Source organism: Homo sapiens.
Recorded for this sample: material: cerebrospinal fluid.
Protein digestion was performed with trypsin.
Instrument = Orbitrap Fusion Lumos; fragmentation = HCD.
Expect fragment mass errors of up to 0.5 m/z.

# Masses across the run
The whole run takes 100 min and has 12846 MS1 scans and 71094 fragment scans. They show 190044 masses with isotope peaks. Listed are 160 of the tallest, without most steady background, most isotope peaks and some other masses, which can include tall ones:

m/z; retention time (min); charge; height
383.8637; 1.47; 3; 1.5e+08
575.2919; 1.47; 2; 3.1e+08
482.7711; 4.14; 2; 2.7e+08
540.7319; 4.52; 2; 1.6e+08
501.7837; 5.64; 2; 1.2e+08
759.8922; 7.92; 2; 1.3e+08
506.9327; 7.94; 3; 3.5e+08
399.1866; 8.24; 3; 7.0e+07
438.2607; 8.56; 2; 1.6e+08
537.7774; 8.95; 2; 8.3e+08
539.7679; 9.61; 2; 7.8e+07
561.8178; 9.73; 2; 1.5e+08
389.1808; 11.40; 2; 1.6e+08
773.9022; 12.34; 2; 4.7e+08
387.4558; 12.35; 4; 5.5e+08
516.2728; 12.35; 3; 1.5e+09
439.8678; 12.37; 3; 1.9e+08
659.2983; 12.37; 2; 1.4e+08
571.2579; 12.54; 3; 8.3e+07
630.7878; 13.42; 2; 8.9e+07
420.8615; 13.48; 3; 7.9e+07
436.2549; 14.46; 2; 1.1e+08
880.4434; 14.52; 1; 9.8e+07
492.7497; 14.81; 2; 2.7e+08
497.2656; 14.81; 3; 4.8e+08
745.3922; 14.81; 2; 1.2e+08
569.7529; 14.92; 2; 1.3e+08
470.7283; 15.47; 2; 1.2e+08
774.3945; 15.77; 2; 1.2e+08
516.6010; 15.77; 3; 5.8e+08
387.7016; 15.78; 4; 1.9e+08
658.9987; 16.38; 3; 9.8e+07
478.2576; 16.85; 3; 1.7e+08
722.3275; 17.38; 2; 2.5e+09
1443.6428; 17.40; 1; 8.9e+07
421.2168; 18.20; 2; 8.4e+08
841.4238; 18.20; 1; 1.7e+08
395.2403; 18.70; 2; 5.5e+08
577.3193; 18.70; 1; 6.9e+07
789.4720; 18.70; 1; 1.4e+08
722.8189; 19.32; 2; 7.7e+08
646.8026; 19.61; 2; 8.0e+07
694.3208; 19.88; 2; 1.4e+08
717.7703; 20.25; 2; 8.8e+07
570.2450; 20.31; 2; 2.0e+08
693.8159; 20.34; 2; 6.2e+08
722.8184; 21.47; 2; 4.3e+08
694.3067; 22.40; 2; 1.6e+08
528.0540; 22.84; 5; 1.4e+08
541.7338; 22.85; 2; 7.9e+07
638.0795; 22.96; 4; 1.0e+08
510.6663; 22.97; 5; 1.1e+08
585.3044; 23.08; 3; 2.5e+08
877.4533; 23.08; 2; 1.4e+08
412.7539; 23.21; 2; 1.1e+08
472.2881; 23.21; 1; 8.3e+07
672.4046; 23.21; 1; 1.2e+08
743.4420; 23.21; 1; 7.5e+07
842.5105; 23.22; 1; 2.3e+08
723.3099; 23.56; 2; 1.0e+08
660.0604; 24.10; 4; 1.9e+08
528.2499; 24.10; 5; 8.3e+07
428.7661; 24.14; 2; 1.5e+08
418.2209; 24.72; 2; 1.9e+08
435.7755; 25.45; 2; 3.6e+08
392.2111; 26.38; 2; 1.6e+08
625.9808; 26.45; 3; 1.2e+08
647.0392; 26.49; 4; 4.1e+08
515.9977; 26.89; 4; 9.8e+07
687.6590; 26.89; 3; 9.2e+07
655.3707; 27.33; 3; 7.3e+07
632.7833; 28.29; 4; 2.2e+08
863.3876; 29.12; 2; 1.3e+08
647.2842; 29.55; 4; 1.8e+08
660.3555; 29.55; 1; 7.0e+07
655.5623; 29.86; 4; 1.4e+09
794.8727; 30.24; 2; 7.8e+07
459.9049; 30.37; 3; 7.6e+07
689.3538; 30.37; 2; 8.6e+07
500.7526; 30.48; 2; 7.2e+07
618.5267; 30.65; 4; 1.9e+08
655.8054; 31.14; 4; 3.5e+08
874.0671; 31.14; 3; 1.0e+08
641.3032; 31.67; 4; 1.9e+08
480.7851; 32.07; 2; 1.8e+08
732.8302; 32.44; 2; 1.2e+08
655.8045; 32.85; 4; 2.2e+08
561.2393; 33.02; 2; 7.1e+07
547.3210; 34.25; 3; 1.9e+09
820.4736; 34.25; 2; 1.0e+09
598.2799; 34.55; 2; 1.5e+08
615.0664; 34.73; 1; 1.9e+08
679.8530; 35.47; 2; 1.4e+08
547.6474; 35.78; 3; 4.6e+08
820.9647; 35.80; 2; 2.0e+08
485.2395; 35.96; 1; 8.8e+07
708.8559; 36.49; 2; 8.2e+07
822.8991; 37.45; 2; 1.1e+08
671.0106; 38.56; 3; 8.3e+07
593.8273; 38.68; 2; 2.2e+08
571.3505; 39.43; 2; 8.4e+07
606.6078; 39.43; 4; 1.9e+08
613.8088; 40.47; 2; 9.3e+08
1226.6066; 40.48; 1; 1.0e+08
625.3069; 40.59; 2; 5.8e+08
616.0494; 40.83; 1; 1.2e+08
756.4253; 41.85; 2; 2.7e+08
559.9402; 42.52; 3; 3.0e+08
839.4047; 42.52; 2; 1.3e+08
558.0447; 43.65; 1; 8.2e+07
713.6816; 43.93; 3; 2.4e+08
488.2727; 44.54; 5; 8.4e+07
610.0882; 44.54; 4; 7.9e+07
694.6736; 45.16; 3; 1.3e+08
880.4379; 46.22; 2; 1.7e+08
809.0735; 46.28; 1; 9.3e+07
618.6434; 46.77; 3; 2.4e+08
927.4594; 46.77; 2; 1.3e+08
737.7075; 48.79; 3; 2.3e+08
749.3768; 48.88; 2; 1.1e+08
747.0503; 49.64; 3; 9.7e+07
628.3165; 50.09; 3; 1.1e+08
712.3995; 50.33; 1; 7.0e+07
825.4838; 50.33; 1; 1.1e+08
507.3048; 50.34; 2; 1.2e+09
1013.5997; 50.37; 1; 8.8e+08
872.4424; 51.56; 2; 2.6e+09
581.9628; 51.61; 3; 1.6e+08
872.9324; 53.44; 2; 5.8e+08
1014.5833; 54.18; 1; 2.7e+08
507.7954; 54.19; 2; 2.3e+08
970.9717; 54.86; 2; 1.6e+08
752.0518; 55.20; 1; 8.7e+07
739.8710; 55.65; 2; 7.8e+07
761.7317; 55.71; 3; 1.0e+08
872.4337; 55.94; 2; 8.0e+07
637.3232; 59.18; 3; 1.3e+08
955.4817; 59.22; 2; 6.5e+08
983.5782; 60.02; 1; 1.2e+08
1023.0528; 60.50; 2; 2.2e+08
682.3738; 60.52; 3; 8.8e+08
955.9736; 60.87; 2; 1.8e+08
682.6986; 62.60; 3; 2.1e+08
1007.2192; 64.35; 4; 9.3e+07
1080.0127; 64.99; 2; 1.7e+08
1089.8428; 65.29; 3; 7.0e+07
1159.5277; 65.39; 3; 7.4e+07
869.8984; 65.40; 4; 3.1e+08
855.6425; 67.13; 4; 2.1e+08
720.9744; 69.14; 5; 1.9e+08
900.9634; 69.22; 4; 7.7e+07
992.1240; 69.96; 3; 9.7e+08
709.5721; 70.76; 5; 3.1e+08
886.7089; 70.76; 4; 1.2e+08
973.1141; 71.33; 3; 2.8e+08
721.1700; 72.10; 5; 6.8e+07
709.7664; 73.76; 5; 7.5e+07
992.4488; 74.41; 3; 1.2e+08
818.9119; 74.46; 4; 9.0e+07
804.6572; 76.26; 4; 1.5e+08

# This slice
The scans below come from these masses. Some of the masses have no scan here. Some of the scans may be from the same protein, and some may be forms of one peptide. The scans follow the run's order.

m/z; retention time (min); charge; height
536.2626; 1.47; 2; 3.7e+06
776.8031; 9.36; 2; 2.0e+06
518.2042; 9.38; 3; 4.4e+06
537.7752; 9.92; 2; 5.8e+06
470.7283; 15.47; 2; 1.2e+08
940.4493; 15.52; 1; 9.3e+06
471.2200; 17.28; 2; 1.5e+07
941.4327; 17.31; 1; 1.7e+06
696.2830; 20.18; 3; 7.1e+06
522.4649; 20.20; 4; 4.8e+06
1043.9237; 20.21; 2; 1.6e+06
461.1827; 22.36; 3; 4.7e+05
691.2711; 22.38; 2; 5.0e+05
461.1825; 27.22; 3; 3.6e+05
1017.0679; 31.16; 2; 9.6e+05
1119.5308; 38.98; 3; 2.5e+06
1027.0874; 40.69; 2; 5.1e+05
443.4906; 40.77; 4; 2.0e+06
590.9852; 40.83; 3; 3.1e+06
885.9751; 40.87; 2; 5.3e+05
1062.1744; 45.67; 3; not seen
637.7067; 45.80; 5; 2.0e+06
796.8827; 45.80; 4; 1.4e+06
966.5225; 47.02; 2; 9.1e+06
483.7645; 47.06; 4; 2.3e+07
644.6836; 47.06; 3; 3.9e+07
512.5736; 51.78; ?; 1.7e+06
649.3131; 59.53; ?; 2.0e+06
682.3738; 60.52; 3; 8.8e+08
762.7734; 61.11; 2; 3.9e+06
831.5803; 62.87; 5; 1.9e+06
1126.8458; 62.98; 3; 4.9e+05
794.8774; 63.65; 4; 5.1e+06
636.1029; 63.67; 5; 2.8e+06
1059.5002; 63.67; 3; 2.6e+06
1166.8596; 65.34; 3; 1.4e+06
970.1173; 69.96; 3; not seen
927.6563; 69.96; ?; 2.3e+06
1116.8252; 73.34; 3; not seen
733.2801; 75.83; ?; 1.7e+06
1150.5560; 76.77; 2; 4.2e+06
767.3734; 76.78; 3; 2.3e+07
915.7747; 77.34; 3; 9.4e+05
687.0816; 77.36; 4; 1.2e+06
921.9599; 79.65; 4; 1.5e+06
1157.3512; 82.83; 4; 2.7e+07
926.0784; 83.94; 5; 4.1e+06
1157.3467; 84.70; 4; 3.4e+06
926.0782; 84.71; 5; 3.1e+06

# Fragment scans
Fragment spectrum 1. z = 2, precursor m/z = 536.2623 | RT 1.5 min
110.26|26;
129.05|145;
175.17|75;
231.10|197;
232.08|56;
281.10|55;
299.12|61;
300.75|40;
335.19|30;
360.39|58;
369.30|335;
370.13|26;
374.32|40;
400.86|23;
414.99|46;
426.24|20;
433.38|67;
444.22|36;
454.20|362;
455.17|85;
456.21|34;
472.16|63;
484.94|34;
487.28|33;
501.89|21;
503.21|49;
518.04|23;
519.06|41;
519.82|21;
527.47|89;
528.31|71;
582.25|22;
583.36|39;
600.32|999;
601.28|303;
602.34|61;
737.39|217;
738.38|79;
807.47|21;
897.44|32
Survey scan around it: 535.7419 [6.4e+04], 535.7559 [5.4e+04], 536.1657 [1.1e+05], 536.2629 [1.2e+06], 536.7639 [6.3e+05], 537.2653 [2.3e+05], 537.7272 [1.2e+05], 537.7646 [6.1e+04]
Labelled peaks: 175.17 y1; 300.75 y5(2+); 335.19 b3; 369.30 y6(2+); 374.32 y3; 433.38 y7(2+); 444.22 a4; 454.20 b4-18; 472.16 b4; 484.94 y8(2+); 503.21 y4; 527.47 p-18(2+); 582.25 y5-18; 583.36 y5-17; 600.32 y5; 601.28 y5 M+1; 737.39 y6; 738.38 y6 M+1; 897.44 b8
Suggested sequence: CCKHPEAKR
ID confidence: 99%
From: Albumin (ALB, P02768)

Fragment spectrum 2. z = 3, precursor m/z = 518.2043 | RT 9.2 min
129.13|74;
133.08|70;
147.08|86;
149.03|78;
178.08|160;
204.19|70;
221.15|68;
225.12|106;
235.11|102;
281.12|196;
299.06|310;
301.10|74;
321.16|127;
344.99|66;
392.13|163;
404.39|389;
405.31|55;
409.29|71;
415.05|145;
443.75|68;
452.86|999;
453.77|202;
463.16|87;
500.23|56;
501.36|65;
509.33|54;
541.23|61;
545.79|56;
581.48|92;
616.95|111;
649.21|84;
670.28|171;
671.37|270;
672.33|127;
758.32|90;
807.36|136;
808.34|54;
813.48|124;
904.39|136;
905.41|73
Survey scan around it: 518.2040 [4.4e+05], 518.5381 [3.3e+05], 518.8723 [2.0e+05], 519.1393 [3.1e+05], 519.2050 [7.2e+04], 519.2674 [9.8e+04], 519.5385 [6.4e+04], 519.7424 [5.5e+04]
Labelled peaks: 129.13 y1-18; 133.08 a1; 147.08 y1; 321.16 b2; 392.13 b3; 404.39 y6(2+); 443.75 y7-18(2+); 452.86 y7(2+); 463.16 b4; 501.36 y8-18(2+); 541.23 y4; 545.79 y9(2+); 581.48 y10(2+); 616.95 y11(2+); 649.21 b6; 670.28 y5; 807.36 y6; 808.34 y6 M+1; 904.39 y7; 905.41 y7 M+1
Suggested sequence: C(+57.02)C(+57.02)AAADPHEC(+57.02)YAK
ID confidence: 99%
From: Albumin (ALB, P02768)

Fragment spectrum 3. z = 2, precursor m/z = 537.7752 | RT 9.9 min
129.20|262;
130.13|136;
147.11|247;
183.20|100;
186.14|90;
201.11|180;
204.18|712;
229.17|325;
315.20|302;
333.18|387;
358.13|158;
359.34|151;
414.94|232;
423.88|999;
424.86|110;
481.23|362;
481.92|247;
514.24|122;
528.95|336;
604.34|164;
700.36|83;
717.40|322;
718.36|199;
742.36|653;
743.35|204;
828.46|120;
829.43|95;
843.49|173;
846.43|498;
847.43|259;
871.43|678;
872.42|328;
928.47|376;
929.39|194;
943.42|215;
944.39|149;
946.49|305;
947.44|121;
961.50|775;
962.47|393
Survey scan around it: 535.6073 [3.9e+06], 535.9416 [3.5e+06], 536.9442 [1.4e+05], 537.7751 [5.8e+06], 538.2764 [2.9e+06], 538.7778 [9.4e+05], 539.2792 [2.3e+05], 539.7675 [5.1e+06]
Labelled peaks: 129.20 y1-18; 147.11 y1; 186.14 y2-18; 201.11 a2; 204.18 y2; 229.17 b2; 315.20 y3-18; 333.18 y3; 358.13 b3; 414.94 y7-18(2+); 423.88 y7(2+); 481.23 y8(2+); 528.95 p-18(2+); 604.34 y5; 700.36 y6-17; 717.40 y6; 742.36 b6; 743.35 b6 M+1; 828.46 y7-18; 846.43 y7; 847.43 y7 M+1; 871.43 b7; 872.42 b7 M+1; 928.47 b8; 929.39 b8 M+1; 943.42 y8-18; 944.39 y8-18 M+1; 961.50 y8; 962.47 y8 M+1
Suggested sequence: LDELRDEGK
ID confidence: 99%
From: Albumin (ALB, P02768)

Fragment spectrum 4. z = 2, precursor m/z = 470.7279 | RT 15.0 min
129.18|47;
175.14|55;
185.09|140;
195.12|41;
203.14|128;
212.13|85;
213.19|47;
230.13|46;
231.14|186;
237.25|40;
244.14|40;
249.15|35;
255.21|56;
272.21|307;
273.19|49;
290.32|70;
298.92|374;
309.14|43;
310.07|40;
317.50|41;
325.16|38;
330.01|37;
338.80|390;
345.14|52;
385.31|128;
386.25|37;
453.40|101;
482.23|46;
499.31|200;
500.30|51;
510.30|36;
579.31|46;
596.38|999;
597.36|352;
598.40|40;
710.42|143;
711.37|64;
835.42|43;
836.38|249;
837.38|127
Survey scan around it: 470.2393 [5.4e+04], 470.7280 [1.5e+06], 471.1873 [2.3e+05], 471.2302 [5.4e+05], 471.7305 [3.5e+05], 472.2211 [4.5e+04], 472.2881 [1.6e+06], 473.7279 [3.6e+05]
Labelled peaks: 175.14 y1; 203.14 a2; 231.14 b2; 255.21 y2-17; 272.21 y2; 298.92 y5(2+); 345.14 b3; 385.31 y3; 386.25 y3 M+1; 482.23 y4-17; 499.31 y4; 500.30 y4 M+1; 579.31 y5-17; 596.38 y5; 597.36 y5 M+1; 710.42 y6; 711.37 y6 M+1
Suggested sequence: DDNPNLPR
ID confidence: 99%
From: Albumin (ALB, P02768)

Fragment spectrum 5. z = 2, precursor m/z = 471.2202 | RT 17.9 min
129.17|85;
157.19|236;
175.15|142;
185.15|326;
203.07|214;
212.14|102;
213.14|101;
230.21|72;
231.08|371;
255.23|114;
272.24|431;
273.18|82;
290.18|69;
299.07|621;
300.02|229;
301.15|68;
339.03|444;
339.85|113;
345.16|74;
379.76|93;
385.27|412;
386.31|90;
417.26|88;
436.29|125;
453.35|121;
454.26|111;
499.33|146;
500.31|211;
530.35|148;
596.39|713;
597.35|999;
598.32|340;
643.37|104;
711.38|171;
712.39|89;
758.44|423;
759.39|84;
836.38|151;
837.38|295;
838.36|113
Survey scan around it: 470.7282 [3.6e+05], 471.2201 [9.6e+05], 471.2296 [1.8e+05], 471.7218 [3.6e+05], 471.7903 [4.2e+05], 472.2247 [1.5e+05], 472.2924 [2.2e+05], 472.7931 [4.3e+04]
Against scan 4, the neutral mass is about 0.98 Da heavier. Shared peaks include scan 4's b2, b3, y1, y2, y3 and y5(2+).
Labelled peaks: 157.19 y1-18; 175.15 y1; 203.07 a2; 231.08 b2; 255.23 y2-17; 272.24 y2; 299.07 y5(2+); 345.16 b3; 385.27 y3; 386.31 y3 M+1; 500.31 y4; 597.35 y5; 598.32 y5 M+1; 711.38 y6; 712.39 y6 M+1
Suggested sequence: DDNPN(+0.98)LPR
ID confidence: 85%
Not ruled out: none of these (15%)
From: Albumin (ALB, P02768)

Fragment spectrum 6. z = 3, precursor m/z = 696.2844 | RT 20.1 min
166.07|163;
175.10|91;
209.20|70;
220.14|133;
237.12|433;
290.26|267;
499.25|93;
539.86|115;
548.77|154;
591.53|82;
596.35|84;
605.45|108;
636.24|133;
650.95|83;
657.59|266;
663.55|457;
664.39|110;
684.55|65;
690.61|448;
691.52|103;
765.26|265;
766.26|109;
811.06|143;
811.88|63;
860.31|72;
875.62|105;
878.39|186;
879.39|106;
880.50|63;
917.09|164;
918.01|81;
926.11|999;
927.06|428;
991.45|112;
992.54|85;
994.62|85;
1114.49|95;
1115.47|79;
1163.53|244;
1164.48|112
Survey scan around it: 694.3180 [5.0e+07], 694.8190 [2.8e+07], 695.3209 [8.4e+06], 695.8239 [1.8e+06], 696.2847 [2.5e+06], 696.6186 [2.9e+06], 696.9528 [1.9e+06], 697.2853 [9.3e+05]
Labelled peaks: 175.10 y1; 209.20 a2; 237.12 b2; 290.26 y2; 539.86 b9-18(2+); 548.77 b9(2+); 596.35 b10-18(2+); 605.45 b10(2+); 636.24 y5; 650.95 y11(2+); 663.55 y16(3+); 690.61 p-18(3+); 765.26 y6; 766.26 y6 M+1; 811.06 y13(2+); 860.31 y7-18; 875.62 y14(2+); 878.39 y7; 879.39 y7 M+1; 917.09 y15-18(2+); 926.11 y15(2+); 991.45 y8; 992.54 y8 M+1; 994.62 y16(2+); 1163.53 y10; 1164.48 y10 M+1
Suggested sequence: VHTEC(+57.02)C(+57.02)HGDLLEC(+57.02)ADDR
ID confidence: 99%
From: Albumin (ALB, P02768)

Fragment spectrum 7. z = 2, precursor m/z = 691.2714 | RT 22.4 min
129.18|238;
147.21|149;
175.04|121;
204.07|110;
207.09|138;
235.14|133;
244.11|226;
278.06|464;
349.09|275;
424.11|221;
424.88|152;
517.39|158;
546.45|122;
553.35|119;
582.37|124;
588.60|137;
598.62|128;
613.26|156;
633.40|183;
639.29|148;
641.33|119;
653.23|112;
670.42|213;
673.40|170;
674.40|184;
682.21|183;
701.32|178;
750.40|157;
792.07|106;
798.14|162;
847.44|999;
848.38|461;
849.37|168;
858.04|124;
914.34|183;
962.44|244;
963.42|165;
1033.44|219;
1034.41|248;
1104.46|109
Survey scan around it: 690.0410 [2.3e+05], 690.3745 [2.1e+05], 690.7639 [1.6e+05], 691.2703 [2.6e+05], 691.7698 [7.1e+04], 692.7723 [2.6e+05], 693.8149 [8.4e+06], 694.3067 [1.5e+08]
Labelled peaks: 129.18 y1-18; 147.21 y1; 207.09 b2; 278.06 b3; 349.09 b4; 517.39 y9(2+); 613.26 y5; 682.21 p-18(2+); 750.40 y6; 847.44 y7; 848.38 y7 M+1; 962.44 y8; 963.42 y8 M+1; 1033.44 y9; 1104.46 y10
Suggested sequence: CCAAADPHECYAK
ID confidence: 99%
From: Albumin (ALB, P02768)

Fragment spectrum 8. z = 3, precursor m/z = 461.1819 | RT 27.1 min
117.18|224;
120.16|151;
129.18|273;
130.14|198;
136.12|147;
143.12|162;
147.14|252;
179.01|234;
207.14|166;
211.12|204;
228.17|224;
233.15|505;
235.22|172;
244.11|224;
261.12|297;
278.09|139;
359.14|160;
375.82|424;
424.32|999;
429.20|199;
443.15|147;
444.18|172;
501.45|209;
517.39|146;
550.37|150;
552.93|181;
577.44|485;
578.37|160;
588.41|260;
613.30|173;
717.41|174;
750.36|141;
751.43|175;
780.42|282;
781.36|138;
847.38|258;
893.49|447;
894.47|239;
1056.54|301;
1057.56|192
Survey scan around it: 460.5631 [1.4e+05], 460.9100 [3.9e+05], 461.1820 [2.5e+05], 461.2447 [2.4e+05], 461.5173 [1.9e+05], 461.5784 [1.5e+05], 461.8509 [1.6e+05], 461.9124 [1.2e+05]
Same neutral mass as scan 7, in a different charge state, but 5 min later. The peaks in common include scan 7's b2, b3, y1, y5, y6, y7 and y9(2+).
Labelled peaks: 129.18 y1-18; 136.12 imm Y; 147.14 y1; 179.01 a2; 207.14 b2; 278.09 b3; 375.82 y6(2+); 424.32 y7(2+); 501.45 b10(2+); 517.39 y9(2+); 552.93 y10(2+); 588.41 y11(2+); 613.30 y5; 750.36 y6; 847.38 y7
Suggested sequence: CCAAADPHECYAK
ID confidence: 99%
From: Albumin (ALB, P02768)

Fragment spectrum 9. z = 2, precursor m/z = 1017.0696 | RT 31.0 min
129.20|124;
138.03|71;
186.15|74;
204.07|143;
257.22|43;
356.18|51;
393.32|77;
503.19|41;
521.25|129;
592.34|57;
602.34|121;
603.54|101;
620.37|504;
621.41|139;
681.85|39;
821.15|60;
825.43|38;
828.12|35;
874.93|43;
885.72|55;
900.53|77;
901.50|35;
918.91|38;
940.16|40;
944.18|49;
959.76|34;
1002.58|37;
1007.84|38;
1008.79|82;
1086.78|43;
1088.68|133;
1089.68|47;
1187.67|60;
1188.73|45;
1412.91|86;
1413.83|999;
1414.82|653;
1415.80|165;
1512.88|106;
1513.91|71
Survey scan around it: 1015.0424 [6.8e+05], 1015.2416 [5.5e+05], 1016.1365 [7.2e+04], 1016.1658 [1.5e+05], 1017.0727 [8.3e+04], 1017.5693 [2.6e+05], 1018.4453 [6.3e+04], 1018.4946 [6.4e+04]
Labelled peaks: 393.32 b3; 503.19 b4-18; 521.25 b4; 592.34 a5; 602.34 b5-18; 620.37 b5; 621.41 b5 M+1; 821.15 y15(2+); 900.53 y8; 901.50 y8 M+1; 1088.68 y10; 1089.68 y10 M+1; 1187.67 y11; 1188.73 y11 M+1; 1413.83 y13; 1414.82 y13 M+1; 1512.88 y14; 1513.91 y14 M+1
Suggested sequence: YTKKVPQ(+0.98)VSTPTLVEVSR
ID confidence: 40%
Not ruled out: none of these (60%)
From: Albumin (ALB, P02768), if the peptide is right

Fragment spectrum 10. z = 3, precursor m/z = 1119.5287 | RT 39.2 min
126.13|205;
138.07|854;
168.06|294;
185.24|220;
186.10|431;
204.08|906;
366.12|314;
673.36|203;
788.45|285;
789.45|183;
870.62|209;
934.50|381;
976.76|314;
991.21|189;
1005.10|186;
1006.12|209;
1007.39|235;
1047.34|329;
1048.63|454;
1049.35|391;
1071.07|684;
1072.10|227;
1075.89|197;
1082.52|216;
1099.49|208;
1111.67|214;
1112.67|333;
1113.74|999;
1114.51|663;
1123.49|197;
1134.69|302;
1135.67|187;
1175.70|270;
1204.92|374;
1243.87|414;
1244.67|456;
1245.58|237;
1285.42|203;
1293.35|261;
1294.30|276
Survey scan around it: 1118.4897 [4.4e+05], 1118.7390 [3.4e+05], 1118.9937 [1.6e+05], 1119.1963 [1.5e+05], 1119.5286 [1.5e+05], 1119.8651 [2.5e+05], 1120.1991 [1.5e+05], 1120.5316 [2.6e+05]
Labelled peaks: none
Suggested sequence: unknown

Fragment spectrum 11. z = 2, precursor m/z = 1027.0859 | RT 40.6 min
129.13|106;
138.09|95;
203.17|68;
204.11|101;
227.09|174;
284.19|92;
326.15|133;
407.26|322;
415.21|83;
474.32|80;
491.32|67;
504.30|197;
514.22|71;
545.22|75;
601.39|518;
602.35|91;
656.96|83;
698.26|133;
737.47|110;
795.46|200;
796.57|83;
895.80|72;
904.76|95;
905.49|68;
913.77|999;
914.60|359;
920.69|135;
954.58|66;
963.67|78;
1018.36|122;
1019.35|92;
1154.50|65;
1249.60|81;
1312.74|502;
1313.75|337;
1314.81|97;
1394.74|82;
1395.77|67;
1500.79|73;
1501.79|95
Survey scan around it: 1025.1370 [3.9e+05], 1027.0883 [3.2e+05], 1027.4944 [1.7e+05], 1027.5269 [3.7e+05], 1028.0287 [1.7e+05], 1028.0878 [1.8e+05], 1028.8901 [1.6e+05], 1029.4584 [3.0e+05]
Labelled peaks: 129.13 y1-18; 204.11 y2; 656.96 y12(2+); 904.76 y17-18(2+); 913.77 y17(2+); 1018.36 p-18(2+); 1312.74 y12; 1313.75 y12 M+1; 1500.79 y14
Suggested sequence: KVPQ(+0.98)VSTPTLVEVSRNLGK
ID confidence: 40%
Not ruled out: KVPQVSTPTLVEVSRN(+0.98)LGK (10%); none of these (50%)
Localization is not certain.
From: Albumin (ALB, P02768), if the peptide is right

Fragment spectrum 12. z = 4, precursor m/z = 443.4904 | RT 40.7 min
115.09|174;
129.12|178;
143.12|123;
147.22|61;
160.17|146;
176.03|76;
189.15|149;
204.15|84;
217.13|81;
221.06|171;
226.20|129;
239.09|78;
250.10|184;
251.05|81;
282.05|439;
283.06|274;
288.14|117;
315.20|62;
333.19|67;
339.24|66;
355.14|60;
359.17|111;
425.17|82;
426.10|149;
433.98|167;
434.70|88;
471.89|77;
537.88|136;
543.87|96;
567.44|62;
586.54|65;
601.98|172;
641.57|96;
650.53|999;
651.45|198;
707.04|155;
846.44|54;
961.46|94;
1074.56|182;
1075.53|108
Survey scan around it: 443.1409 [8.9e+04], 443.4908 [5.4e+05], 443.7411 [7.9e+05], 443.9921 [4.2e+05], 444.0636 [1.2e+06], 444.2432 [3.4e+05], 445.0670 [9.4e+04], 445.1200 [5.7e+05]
Against scan 3, this peptide measures about 696.40 Da heavier. The peaks in common include that scan's y1, y2, y3, y7 and y8.
Labelled peaks: 115.09 a2; 129.12 y1-18; 143.12 b2; 147.22 y1; 204.15 y2; 315.20 y3-18; 333.19 y3; 433.98 y11(3+); 471.89 y12(3+); 537.88 y9(2+); 543.87 y14(3+); 567.44 y15(3+); 601.98 y10(2+); 641.57 y11-18(2+); 650.53 y11(2+); 707.04 y12(2+); 846.44 y7; 961.46 y8; 1074.56 y9; 1075.53 y9 M+1
Suggested sequence: AACLLPKLDELRDEGK
ID confidence: 99%
From: Albumin (ALB, P02768)

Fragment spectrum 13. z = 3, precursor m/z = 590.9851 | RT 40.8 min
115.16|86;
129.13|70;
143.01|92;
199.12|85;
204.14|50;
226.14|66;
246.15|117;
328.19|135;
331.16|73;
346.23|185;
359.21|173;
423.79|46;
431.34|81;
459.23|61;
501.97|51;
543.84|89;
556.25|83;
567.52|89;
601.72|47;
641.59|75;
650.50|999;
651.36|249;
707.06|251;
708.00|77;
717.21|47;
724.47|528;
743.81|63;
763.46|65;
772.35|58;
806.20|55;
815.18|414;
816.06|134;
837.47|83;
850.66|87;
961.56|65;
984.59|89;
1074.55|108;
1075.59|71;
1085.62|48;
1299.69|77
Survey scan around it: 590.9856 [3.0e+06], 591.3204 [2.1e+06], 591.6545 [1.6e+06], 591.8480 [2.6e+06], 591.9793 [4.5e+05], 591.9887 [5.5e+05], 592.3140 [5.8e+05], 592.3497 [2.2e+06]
The same neutral mass as scan 12, in a different charge state and at about the same time. The peaks in common include that scan's y2, y8, y9, y10(2+), y11(2+), y12(2+), y14(3+) and y15(3+).
Labelled peaks: 115.16 a2; 129.13 y1-18; 143.01 b2; 204.14 y2; 246.15 b3; 331.16 a4; 359.21 b4; 423.79 y7(2+); 543.84 y14(3+); 567.52 y15(3+); 601.72 y10(2+); 641.59 y11-18(2+); 650.50 y11(2+); 707.06 y12(2+); 763.46 y13(2+); 815.18 y14(2+); 850.66 y15(2+); 961.56 y8; 1074.55 y9; 1075.59 y9 M+1; 1299.69 y11
Suggested sequence: AACLLPKLDELRDEGK
ID confidence: 99%
From: Albumin (ALB, P02768)

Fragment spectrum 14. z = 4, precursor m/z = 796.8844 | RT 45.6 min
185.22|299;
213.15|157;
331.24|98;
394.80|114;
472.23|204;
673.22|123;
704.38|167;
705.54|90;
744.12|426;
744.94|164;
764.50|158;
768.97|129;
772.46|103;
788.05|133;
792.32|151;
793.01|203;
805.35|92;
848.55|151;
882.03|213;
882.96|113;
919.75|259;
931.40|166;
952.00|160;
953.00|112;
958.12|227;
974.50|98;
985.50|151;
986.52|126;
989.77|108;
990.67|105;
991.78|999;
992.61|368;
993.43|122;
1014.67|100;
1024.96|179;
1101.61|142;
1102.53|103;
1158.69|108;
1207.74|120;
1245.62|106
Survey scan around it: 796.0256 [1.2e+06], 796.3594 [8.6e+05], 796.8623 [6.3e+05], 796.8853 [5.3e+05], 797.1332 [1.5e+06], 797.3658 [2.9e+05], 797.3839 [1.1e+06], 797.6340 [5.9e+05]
Labelled peaks: 213.15 b2; 331.24 y3; 394.80 y7(2+); 673.22 y6; 772.46 y21(3+); 788.05 y7; 792.32 p-18(4+); 805.35 y22(3+); 974.50 y9 or y18(2+); 989.77 b18(2+) or b27(3+); 991.78 y27(3+); 1207.74 y22(2+)
Suggested sequence: LVTDLTKVHTECCHGDLLECADDRADLAK
ID confidence: 90%
From: Albumin (ALB, P02768)

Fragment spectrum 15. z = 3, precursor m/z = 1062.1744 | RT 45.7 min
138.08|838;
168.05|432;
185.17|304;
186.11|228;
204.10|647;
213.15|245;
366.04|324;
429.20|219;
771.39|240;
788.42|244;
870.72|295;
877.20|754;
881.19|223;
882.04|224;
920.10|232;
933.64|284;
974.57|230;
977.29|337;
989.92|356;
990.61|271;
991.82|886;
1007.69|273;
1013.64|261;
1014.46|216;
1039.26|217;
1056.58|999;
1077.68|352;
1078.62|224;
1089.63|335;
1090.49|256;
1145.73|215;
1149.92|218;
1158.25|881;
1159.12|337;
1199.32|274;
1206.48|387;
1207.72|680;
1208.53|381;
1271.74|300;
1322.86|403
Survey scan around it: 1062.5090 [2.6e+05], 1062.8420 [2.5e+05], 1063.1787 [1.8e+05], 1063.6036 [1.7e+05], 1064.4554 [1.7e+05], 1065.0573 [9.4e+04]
The same neutral mass as scan 14, in a different charge state and at about the same time. Shared peaks include scan 14's b2, y7, y22(2+) and y27(3+).
Labelled peaks: 185.17 a2; 213.15 b2; 429.20 b4; 771.39 b7 or y7-17; 788.42 y7; 870.72 b8; 877.20 b16(2+); 882.04 y24(3+); 933.64 b17(2+); 974.57 y9 or y18(2+); 989.92 b18(2+) or b27(3+); 991.82 y27(3+); 1007.69 b9; 1013.64 b28(3+); 1039.26 y19(2+); 1056.58 p-18(3+); 1077.68 y10; 1078.62 y10 M+1; 1089.63 y20(2+); 1158.25 y21(2+); 1199.32 b22(2+); 1206.48 y11; 1207.72 y22(2+); 1271.74 y23(2+)
Suggested sequence: LVTDLTKVHTECCHGDLLECADDRADLAK
ID confidence: 90%
From: Albumin (ALB, P02768)

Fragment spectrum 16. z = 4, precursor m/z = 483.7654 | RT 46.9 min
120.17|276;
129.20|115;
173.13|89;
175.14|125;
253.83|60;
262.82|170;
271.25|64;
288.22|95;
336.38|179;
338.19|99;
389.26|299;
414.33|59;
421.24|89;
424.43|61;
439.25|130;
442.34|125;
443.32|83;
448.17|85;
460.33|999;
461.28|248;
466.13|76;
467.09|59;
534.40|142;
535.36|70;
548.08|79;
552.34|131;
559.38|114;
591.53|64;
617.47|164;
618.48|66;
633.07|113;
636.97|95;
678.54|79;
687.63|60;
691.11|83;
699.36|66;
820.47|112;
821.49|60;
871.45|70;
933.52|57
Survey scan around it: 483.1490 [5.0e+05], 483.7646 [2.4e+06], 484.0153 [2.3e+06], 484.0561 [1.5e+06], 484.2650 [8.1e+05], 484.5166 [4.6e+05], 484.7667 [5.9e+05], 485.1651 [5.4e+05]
Labelled peaks: 120.17 imm F; 173.13 a2; 175.14 y1; 288.22 y2; 338.19 b3; 389.26 y3; 421.24 b4-18; 439.25 b4; 442.34 y4-18; 460.33 y4; 461.28 y4 M+1; 534.40 b5-18; 552.34 b5; 559.38 y5; 617.47 y11(2+); 636.97 b11(2+); 678.54 b12-18(2+); 687.63 b12(2+); 691.11 y12(2+); 699.36 b6; 820.47 y7; 821.49 y7 M+1; 871.45 b8; 933.52 y8
Suggested sequence: SLHTLFGDKLC(+57.02)TVATLR
ID confidence: 99%
From: Albumin (ALB, P02768)

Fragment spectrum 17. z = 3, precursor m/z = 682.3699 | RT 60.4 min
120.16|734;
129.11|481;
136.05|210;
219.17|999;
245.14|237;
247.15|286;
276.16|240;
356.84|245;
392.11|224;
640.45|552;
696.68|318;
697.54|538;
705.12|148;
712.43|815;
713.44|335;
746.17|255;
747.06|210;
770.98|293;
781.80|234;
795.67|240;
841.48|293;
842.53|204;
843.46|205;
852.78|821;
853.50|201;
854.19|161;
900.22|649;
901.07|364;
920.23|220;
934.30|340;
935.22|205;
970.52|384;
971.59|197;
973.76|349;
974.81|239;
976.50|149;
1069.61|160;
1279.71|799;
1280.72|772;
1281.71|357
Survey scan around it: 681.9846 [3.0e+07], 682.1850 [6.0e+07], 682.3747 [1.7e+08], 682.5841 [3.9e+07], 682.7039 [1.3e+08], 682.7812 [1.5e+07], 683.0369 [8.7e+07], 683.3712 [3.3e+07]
Labelled peaks: 120.16 imm F; 129.11 y1-18; 219.17 a2; 247.15 b2; 356.84 y6(2+); 640.45 y11(2+); 712.43 y6; 713.44 y6 M+1; 770.98 b13-18(2+); 841.48 y7; 900.22 y15(2+); 970.52 y8; 971.59 y8 M+1; 973.76 y16(2+); 976.50 b8; 1069.61 y9; 1279.71 y11; 1280.72 y11 M+1
Suggested sequence: VFDEFKPLVEEPQNLIK
ID confidence: 99%
From: Albumin (ALB, P02768)

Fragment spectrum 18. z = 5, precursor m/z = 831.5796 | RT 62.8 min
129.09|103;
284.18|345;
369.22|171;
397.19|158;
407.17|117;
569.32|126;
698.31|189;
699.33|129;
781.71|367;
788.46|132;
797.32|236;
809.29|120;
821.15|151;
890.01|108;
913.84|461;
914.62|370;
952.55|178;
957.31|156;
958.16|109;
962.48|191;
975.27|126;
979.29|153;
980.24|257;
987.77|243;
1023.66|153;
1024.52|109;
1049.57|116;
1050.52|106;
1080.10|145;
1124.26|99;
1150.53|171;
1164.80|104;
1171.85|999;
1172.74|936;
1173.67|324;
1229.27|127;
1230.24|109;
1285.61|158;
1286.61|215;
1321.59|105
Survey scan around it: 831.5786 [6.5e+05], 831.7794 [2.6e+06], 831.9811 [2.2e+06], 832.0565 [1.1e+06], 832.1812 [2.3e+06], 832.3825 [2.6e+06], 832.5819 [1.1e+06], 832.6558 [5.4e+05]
Labelled peaks: 129.09 y1-18; 569.32 b5; 698.31 b6; 781.71 y21(3+); 797.32 b7; 913.84 y25(3+); 952.55 y16(2+); 1023.66 y18(2+); 1080.10 y19(2+); 1171.85 y21(2+); 1286.61 y23(2+); 1321.59 y24(2+)
Suggested sequence: SHC(+57.02)IAEVENDEMPADLPSLAADFVESKDVC(+57.02)KN(+0.98)YAEAK
ID confidence: 65%
Not ruled out: none of these (35%)
From: Albumin (ALB, P02768), if the peptide is right

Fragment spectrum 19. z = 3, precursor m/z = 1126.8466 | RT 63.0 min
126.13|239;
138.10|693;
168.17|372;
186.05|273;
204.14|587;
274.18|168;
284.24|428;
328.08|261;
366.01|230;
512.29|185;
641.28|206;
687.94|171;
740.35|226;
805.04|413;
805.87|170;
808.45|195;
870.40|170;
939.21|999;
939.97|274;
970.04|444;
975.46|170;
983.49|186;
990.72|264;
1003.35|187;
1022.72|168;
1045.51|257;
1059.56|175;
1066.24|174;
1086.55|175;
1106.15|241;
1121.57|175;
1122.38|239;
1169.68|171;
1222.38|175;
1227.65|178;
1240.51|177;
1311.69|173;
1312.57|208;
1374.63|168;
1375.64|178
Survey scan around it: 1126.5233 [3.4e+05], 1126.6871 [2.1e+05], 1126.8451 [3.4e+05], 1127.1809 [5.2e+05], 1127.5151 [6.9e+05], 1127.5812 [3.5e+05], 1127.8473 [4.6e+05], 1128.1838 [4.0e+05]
Labelled peaks: 328.08 b3; 512.29 b5; 641.28 b6; 687.94 b12(2+); 740.35 b7; 805.04 y15(2+); 808.45 y7; 983.49 b9; 1003.35 y19(2+); 1169.68 y10; 1227.65 b23-18(2+) or b11; 1240.51 y11; 1311.69 y12; 1374.63 b12; 1375.64 b12 M+1
Suggested sequence: SHCIAEVENDEM(+15.99)PADLPSLAADFVESKDVCK
ID confidence: 90%
From: Albumin (ALB, P02768)

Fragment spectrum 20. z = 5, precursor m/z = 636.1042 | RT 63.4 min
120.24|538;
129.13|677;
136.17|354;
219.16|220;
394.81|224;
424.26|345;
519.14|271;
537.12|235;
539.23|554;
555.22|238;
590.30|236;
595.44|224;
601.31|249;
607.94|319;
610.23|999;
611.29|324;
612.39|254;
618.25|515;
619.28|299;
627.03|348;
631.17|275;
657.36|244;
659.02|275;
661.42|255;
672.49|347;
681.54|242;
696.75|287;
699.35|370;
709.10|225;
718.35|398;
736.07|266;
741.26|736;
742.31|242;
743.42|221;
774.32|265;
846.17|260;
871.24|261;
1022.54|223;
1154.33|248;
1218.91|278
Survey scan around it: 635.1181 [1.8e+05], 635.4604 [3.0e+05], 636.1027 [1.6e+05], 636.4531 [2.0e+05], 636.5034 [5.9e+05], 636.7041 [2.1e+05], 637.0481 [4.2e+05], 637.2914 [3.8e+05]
Labelled peaks: 120.24 imm F; 129.13 y1-18; 136.17 imm Y; 424.26 y4; 539.23 y5; 610.23 y6; 611.29 y6 M+1; 659.02 b12(2+); 696.75 b19(3+); 699.35 b6; 741.26 y7; 742.31 y7 M+1; 846.17 y15(2+); 1154.33 b21(2+); 1218.91 b22(2+)
Suggested sequence: SLHTLFGDKLCTVATLRETYGEMADCCAK
ID confidence: 90%
From: Albumin (ALB, P02768)

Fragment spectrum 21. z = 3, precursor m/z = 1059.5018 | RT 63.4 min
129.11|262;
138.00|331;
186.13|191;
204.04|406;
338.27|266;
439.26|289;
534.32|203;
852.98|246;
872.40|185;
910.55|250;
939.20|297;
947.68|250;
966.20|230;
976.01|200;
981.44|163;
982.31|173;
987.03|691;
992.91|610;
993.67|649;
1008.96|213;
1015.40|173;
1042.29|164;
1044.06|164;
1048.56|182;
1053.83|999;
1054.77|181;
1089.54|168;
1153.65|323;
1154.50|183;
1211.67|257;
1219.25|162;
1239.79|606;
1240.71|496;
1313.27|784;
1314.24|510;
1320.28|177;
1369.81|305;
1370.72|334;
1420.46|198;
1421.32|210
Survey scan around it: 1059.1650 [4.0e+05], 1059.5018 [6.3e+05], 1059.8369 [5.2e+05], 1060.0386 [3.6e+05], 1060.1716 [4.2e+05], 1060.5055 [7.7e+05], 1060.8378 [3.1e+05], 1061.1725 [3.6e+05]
Relative to scan 16, the neutral mass is about 1244.45 Da heavier. Shared peaks include scan 16's b3 and b4. Moved by the same mass, divided by the ion's charge: that scan's y11(2+) to 1239.79 (y23(2+) here), y12(2+) to 1313.27 (y24(2+) here).
Labelled peaks: 129.11 y1-18; 338.27 b3; 439.26 b4; 534.32 b5-18; 872.40 y16-18(2+); 981.44 y18(2+) or b9-18; 987.03 b27(3+) or y27-18(3+); 992.91 y27(3+); 993.67 b18(2+); 1044.06 b19(2+); 1053.83 p-18(3+); 1089.54 y20(2+); 1153.65 y21(2+); 1239.79 y23(2+); 1313.27 y24(2+); 1369.81 y25(2+)
Suggested sequence: SLHTLFGDKLCTVATLRETYGEMADCCAK
ID confidence: 90%
From: Albumin (ALB, P02768)

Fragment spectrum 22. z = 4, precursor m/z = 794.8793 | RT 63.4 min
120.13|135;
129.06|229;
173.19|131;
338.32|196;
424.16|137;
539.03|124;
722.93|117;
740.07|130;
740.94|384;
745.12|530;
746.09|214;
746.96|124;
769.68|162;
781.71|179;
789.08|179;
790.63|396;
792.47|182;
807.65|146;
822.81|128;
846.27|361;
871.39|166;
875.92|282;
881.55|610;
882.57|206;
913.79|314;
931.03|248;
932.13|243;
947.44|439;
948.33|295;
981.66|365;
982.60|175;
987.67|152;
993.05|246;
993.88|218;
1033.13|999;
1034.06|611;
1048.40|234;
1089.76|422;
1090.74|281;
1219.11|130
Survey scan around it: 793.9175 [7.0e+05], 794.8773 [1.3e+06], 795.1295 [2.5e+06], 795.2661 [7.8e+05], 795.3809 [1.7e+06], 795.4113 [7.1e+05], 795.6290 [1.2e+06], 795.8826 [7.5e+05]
The same neutral mass as scan 20, in a different charge state and at about the same time. The peaks in common include that scan's b22(2+), y4 and y15(2+).
Labelled peaks: 120.13 imm F; 173.19 a2; 338.32 b3; 424.16 y4; 769.68 y21(3+); 790.63 p-18(4+); 846.27 y15(2+); 871.39 b8; 875.92 y24(3+); 881.55 y16(2+); 913.79 y25(3+); 931.03 y17(2+); 947.44 y26(3+); 981.66 y18(2+); 993.05 y27(3+); 1033.13 y19(2+); 1089.76 y20(2+); 1219.11 b22(2+)
Suggested sequence: SLHTLFGDKLCTVATLRETYGEMADCCAK
ID confidence: 99%
From: Albumin (ALB, P02768)

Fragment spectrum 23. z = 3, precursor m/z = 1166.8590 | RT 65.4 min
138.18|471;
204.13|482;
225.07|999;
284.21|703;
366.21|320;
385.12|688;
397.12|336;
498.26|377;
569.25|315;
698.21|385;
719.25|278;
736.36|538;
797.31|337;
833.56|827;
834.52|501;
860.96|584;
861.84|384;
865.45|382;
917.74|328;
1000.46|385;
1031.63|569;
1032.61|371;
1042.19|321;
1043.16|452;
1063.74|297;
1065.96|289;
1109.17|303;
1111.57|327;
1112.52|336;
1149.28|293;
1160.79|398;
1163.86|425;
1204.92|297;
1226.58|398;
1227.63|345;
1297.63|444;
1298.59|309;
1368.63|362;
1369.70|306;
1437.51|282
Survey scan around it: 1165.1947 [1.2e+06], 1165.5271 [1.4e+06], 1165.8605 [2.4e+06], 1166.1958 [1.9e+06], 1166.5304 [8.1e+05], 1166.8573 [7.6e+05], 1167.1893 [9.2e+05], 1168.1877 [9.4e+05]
Labelled peaks: 225.07 b2; 385.12 b3; 498.26 b4; 569.25 b5; 698.21 b6; 719.25 b12(2+) or y6-17; 736.36 y6; 797.31 b7; 833.56 y15(2+); 860.96 b15(2+); 865.45 y7; 917.74 b16(2+); 1031.63 y19(2+); 1065.96 b19(2+); 1111.57 y9; 1160.79 p-18(3+); 1226.58 y10; 1227.63 y10 M+1; 1297.63 y11; 1298.59 y11 M+1; 1368.63 y12; 1369.70 y12 M+1; 1437.51 b12
Suggested sequence: SHC(+57.02)IAEVENDEMPADLPSLAADFVESKDVC(+57.02)K with a sodium ion in place of a proton (+21.982 Da); the site is not settled
ID confidence: 90%
From: Albumin (ALB, P02768)

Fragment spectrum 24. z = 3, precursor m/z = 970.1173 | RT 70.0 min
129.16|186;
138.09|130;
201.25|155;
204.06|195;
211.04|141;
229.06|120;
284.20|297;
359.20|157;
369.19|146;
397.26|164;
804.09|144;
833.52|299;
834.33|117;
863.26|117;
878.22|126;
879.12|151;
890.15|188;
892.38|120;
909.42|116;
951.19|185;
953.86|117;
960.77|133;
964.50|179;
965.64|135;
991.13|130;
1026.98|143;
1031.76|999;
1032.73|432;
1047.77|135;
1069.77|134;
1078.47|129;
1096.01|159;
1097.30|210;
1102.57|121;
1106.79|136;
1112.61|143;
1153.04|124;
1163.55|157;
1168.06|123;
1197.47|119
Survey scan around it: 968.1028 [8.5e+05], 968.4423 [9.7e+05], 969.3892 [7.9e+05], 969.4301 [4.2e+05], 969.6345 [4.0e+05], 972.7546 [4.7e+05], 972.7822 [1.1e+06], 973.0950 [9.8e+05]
Labelled peaks: 129.16 y1-18; 201.25 a2; 211.04 b2-18; 229.06 b2; 833.52 y15(2+); 890.15 y16(2+); 964.50 y8; 965.64 y8 M+1; 1031.76 y19(2+); 1097.30 y20(2+)
Suggested sequence: EVENDEMPADLPSLAADFVESKDVC(+57.02)K
ID confidence: 90%
From: Albumin (ALB, P02768)

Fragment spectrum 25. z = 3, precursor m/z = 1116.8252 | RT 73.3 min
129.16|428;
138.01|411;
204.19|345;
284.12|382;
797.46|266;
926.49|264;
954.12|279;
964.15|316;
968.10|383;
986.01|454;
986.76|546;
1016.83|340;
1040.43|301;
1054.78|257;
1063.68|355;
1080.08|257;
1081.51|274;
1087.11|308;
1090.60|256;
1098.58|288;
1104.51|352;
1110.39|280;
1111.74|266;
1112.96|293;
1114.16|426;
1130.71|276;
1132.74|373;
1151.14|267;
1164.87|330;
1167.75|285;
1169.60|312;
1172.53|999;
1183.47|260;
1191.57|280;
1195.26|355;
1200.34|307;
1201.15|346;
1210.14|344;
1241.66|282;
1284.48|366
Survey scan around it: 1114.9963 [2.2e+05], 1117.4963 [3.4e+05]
Labelled peaks: 797.46 b7; 926.49 b8; 1040.43 b9; 1054.78 b19(2+); 1081.51 y9-17 or b20-18(2+); 1090.60 b20(2+); 1098.58 y9; 1169.60 y10; 1183.47 b22(2+); 1284.48 b11
Suggested sequence: SHC(+57.02)IAEVENDEMPADLPSLAADFVESKDVC(+57.02)
ID confidence: 85%
Not ruled out: none of these (15%)
From: Albumin (ALB, P02768)

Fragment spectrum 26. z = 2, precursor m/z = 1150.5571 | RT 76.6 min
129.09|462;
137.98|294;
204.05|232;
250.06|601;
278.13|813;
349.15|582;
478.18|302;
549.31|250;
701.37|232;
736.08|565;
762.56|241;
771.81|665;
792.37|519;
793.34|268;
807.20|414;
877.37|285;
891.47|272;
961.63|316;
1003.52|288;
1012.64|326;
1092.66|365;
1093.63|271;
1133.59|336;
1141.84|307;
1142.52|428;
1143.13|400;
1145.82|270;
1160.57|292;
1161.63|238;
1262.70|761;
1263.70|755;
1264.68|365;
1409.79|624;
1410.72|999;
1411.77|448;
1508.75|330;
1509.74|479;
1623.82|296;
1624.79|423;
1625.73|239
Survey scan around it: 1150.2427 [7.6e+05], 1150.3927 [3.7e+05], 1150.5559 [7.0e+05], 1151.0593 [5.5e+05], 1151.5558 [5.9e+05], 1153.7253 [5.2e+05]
Labelled peaks: 250.06 a2; 278.13 b2; 349.15 b3; 478.18 b4; 549.31 b5; 701.37 y5; 792.37 b7; 793.34 b7 M+1; 891.47 b8; 961.63 y7; 1092.66 y8; 1093.63 y8 M+1; 1133.59 b10-18; 1141.84 p-18(2+); 1142.52 p-17(2+); 1262.70 y10; 1263.70 y10 M+1; 1409.79 y11; 1508.75 y12; 1623.82 y13
Suggested sequence: NYAEAKDVFLGMFLYEYAR
ID confidence: 99%
From: Albumin (ALB, P02768)

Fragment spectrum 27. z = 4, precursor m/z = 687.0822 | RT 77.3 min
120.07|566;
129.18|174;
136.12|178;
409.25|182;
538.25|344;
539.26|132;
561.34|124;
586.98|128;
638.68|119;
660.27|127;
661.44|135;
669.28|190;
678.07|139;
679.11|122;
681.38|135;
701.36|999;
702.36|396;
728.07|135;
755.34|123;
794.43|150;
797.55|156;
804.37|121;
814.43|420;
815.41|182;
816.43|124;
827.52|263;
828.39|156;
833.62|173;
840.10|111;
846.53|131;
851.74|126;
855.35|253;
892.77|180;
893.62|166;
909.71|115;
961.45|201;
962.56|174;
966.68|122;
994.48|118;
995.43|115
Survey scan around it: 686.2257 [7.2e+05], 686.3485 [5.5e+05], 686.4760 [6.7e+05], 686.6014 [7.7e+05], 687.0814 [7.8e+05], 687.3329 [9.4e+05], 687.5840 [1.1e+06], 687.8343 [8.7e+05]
Relative to scan 26, this peptide measures about 445.20 Da heavier. Recurring here: that scan's y5 and y7. Moved by the same mass: that scan's b3 to 794.43 (b7 here), b5 to 994.48 (b9 here).
Labelled peaks: 120.07 imm F; 136.12 imm Y; 409.25 y3; 538.25 y4; 539.26 y4 M+1; 701.36 y5; 702.36 y5 M+1; 755.34 y12(2+); 794.43 b7; 814.43 y6; 815.41 y6 M+1; 827.52 b15(2+); 961.45 y7; 966.68 b17(2+); 994.48 b9
Suggested sequence: DVCKNYAEAKDVFLGMFLYEYAR
ID confidence: 99%
From: Albumin (ALB, P02768)

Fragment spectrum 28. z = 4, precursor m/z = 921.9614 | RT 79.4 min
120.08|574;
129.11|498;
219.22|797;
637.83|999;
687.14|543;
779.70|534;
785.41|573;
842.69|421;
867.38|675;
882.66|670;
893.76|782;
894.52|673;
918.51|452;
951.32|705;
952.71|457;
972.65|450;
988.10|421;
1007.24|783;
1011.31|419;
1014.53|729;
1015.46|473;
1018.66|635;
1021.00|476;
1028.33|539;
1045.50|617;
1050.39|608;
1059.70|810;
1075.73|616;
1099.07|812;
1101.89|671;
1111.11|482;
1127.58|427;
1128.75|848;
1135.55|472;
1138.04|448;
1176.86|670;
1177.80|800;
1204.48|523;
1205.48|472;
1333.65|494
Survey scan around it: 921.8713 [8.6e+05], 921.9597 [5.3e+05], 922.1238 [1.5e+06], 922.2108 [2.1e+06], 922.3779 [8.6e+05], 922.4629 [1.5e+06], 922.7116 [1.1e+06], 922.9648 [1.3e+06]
Labelled peaks: 120.08 imm F; 129.11 y1-18; 219.22 a2; 867.38 y7; 893.76 b15(2+); 1007.24 y16(2+); 1014.53 y8; 1015.46 y8 M+1; 1075.73 b9; 1127.58 y9; 1135.55 b19(2+); 1176.86 y19(2+); 1204.48 b10; 1205.48 b10 M+1; 1333.65 b11
Suggested sequence: VFDEFKPLVEEPQNLIKQNC(+57.02)ELFEQ(+0.98)LGEYK
ID confidence: 80%
Not ruled out: none of these (20%)
From: Albumin (ALB, P02768), if the peptide is right

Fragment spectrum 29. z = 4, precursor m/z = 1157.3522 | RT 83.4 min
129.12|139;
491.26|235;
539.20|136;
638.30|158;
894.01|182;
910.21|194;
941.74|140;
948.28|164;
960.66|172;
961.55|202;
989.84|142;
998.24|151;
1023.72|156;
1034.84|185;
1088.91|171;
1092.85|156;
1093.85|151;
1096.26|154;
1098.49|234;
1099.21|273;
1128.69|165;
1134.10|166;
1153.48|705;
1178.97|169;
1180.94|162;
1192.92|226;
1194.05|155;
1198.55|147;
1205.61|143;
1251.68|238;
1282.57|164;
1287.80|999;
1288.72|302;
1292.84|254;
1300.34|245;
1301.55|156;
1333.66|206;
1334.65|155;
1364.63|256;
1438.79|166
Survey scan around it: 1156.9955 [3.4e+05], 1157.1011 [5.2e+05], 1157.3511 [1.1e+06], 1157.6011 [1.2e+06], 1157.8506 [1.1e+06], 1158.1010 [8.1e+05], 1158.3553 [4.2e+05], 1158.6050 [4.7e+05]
Labelled peaks: 491.26 b4; 638.30 b5; 910.21 y22(3+); 960.66 y8; 1034.84 y17(2+); 1088.91 y9; 1098.49 y27(3+); 1099.21 y18(2+); 1251.68 y10; 1287.80 y32(3+); 1300.34 y21(2+); 1333.66 b11; 1334.65 b11 M+1; 1364.63 y22(2+)
Suggested sequence: VFDEFKPLVEEPQNLIKQNC(+57.02)ELFEQLGEYKFQNALLVR isolated at M+1
ID confidence: 70%
Not ruled out: none of these (30%)
From: Albumin (ALB, P02768), if the peptide is right

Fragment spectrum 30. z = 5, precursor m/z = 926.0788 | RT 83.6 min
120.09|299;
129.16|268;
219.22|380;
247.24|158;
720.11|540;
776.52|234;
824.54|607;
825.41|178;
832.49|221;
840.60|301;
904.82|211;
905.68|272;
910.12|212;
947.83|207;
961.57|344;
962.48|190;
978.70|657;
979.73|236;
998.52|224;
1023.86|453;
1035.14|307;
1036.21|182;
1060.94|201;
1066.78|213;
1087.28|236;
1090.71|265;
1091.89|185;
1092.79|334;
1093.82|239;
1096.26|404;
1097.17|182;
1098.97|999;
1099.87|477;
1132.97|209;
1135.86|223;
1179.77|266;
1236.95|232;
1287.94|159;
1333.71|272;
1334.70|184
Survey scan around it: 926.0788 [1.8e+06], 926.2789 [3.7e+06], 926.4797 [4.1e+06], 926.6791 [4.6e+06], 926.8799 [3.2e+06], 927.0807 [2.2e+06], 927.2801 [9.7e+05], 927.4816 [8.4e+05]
Labelled peaks: 120.09 imm F; 219.22 a2; 247.24 b2; 720.11 y12(2+); 776.52 y13(2+); 840.60 y14(2+); 947.83 y23(3+); 961.57 y8; 962.48 y8 M+1; 978.70 y16(2+); 1023.86 y25(3+); 1035.14 y17(2+); 1098.97 y27(3+); 1179.77 y19(2+); 1236.95 y20(2+); 1287.94 y32(3+); 1333.71 b11; 1334.70 b11 M+1
Suggested sequence: VFDEFKPLVEEPQNLIKQNC(+57.02)ELFEQLGEYKFQ(+0.98)NALLVR
ID confidence: 50%
Not ruled out: VFDEFKPLVEEPQNLIKQNC(+57.02)ELFEQLGEYKFQN(+0.98)ALLVR (30%); none of these (20%)
Localization is not certain.
From: Albumin (ALB, P02768), if the peptide is right

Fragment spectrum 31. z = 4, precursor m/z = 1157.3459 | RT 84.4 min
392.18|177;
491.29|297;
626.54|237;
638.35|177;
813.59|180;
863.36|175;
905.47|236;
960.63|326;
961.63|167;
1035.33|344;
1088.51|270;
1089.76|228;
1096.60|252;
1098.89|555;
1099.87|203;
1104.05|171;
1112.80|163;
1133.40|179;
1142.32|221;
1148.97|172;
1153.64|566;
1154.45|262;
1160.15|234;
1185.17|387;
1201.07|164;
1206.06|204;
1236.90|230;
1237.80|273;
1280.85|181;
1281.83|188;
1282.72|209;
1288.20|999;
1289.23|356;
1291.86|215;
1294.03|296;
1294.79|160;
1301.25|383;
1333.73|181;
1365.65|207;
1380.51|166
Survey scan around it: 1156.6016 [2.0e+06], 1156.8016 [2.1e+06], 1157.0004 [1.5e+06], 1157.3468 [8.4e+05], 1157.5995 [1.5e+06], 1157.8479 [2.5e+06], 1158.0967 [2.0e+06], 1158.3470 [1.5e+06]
Labelled peaks: 491.29 b4; 626.54 y10(2+); 638.35 b5; 813.59 y7; 863.36 b7; 960.63 y8; 961.63 y8 M+1; 1035.33 y17(2+); 1088.51 y9; 1098.89 y27(3+); 1206.06 b20-18(2+); 1236.90 y20(2+); 1291.86 y21-18(2+); 1333.73 b11
Suggested sequence: VFDEFKPLVEEPQNLIKQNC(+57.02)ELFEQ(+0.98)LGEYKFQNALLVR
ID confidence: 20%
Not ruled out: VFDEFKPLVEEPQNLIKQNC(+57.02)ELFEQLGEYKFQNALLVR isolated at M+1 (15%); VFDEFKPLVEEPQNLIKQ(+0.98)NC(+57.02)ELFEQLGEYKFQNALLVR (10%); VFDEFKPLVEEPQ(+0.98)NLIKQNC(+57.02)ELFEQLGEYKFQNALLVR (10%); none of these (45%)
From: Albumin (ALB, P02768), if the peptide is right

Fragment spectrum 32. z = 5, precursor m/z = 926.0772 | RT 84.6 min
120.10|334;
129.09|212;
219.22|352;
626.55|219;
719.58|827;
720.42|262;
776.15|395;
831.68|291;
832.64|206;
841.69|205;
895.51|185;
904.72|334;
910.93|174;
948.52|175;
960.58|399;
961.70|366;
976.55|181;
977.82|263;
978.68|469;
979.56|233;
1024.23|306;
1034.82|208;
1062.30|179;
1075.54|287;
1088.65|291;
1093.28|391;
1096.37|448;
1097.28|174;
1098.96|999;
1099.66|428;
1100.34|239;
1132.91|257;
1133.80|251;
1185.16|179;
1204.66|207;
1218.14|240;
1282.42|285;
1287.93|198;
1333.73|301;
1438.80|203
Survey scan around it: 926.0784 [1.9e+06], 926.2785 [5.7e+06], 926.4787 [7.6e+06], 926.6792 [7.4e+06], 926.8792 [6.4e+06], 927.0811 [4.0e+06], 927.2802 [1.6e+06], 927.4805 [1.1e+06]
Labelled peaks: 120.10 imm F; 219.22 a2; 626.55 y10(2+); 719.58 y12(2+); 776.15 y13(2+); 960.58 y8; 976.55 b8; 978.68 y16(2+); 1075.54 b9; 1088.65 y9; 1098.96 y27(3+); 1099.66 y18(2+); 1204.66 b10; 1287.93 y32(3+); 1333.73 b11
Suggested sequence: VFDEFKPLVEEPQNLIKQNC(+57.02)ELFEQ(+0.98)LGEYKFQNALLVR
ID confidence: 25%
Not ruled out: VFDEFKPLVEEPQNLIKQ(+0.98)NC(+57.02)ELFEQLGEYKFQNALLVR (10%); VFDEFKPLVEEPQ(+0.98)NLIKQNC(+57.02)ELFEQLGEYKFQNALLVR (10%); VFDEFKPLVEEPQNLIKQNC(+57.02)ELFEQLGEYKFQ(+0.98)NALLVR (10%); none of these (45%)
Localization is not certain.
From: Albumin (ALB, P02768), if the peptide is right

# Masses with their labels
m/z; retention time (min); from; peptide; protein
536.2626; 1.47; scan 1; CCKHPEAKR; ALB
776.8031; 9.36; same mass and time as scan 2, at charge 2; C(+57.02)C(+57.02)AAADPHEC(+57.02)YAK; ALB
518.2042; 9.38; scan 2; C(+57.02)C(+57.02)AAADPHEC(+57.02)YAK; ALB
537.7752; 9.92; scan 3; LDELRDEGK; ALB
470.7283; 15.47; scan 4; DDNPNLPR; ALB
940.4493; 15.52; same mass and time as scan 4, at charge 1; DDNPNLPR; ALB
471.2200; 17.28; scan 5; DDNPN(+0.98)LPR; ALB
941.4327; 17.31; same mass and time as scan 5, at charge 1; DDNPN(+0.98)LPR; ALB
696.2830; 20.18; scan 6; VHTEC(+57.02)C(+57.02)HGDLLEC(+57.02)ADDR; ALB
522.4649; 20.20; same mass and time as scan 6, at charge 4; VHTEC(+57.02)C(+57.02)HGDLLEC(+57.02)ADDR; ALB
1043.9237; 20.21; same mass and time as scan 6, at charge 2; VHTEC(+57.02)C(+57.02)HGDLLEC(+57.02)ADDR; ALB
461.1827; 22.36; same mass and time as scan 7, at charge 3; CCAAADPHECYAK; ALB
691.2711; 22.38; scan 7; CCAAADPHECYAK; ALB
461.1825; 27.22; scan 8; CCAAADPHECYAK; ALB
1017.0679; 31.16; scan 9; YTKKVPQ(+0.98)VSTPTLVEVSR (only a guess); ALB, if the peptide is right
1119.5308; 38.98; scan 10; unknown; -
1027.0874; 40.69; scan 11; KVPQ(+0.98)VSTPTLVEVSRNLGK (only a guess); ALB, if the peptide is right
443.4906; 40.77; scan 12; AACLLPKLDELRDEGK; ALB
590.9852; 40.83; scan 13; AACLLPKLDELRDEGK; ALB
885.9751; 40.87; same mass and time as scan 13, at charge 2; AACLLPKLDELRDEGK; ALB
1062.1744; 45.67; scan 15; LVTDLTKVHTECCHGDLLECADDRADLAK; ALB
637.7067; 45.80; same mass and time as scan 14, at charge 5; LVTDLTKVHTECCHGDLLECADDRADLAK; ALB
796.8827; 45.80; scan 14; LVTDLTKVHTECCHGDLLECADDRADLAK; ALB
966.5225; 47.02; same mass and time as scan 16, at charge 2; SLHTLFGDKLC(+57.02)TVATLR; ALB
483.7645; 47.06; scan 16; SLHTLFGDKLC(+57.02)TVATLR; ALB
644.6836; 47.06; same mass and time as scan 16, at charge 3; SLHTLFGDKLC(+57.02)TVATLR; ALB
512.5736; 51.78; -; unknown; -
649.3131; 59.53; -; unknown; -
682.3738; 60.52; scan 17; VFDEFKPLVEEPQNLIK; ALB
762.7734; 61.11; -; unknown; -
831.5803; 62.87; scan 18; SHC(+57.02)IAEVENDEMPADLPSLAADFVESKDVC(+57.02)KN(+0.98)YAEAK (uncertain); ALB, if the peptide is right
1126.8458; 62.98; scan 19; SHCIAEVENDEM(+15.99)PADLPSLAADFVESKDVCK; ALB
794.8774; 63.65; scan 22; SLHTLFGDKLCTVATLRETYGEMADCCAK; ALB
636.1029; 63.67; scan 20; SLHTLFGDKLCTVATLRETYGEMADCCAK; ALB
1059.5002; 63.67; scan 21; SLHTLFGDKLCTVATLRETYGEMADCCAK; ALB
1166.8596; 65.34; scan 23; SHC(+57.02)IAEVENDEMPADLPSLAADFVESKDVC(+57.02)K with a sodium ion in place of a proton (+21.982 Da); the site is not settled; ALB
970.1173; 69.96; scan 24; EVENDEMPADLPSLAADFVESKDVC(+57.02)K; ALB
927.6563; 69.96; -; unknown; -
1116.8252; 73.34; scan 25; SHC(+57.02)IAEVENDEMPADLPSLAADFVESKDVC(+57.02); ALB
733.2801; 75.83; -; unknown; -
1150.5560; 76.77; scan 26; NYAEAKDVFLGMFLYEYAR; ALB
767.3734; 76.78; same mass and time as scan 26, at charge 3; NYAEAKDVFLGMFLYEYAR; ALB
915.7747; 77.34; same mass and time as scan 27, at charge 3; DVCKNYAEAKDVFLGMFLYEYAR; ALB
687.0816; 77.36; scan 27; DVCKNYAEAKDVFLGMFLYEYAR; ALB
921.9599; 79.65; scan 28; VFDEFKPLVEEPQNLIKQNC(+57.02)ELFEQ(+0.98)LGEYK (uncertain); ALB, if the peptide is right
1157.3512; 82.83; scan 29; VFDEFKPLVEEPQNLIKQNC(+57.02)ELFEQLGEYKFQNALLVR isolated at M+1 (uncertain); ALB, if the peptide is right
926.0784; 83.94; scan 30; VFDEFKPLVEEPQNLIKQNC(+57.02)ELFEQLGEYKFQ(+0.98)NALLVR (uncertain); ALB, if the peptide is right
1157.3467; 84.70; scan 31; VFDEFKPLVEEPQNLIKQNC(+57.02)ELFEQ(+0.98)LGEYKFQNALLVR (only a guess); ALB, if the peptide is right
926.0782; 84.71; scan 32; VFDEFKPLVEEPQNLIKQNC(+57.02)ELFEQ(+0.98)LGEYKFQNALLVR (only a guess); ALB, if the peptide is right

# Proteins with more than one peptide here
- Scans 1, 2, 3, 4, 5, 6, 7, 8, 12, 13, 14, 15, 16, 17, 19, 20, 21, 22, 23, 24, 25, 26 and 27: 15 peptides of Albumin (ALB, P02768). These scans cover residues 89-117, 131-138, 199-214, 258-286, 311-360, 384-413 and 461-469 of its 609 residues. Scans 9, 11, 18, 28, 29, 30, 31 and 32 may belong here too.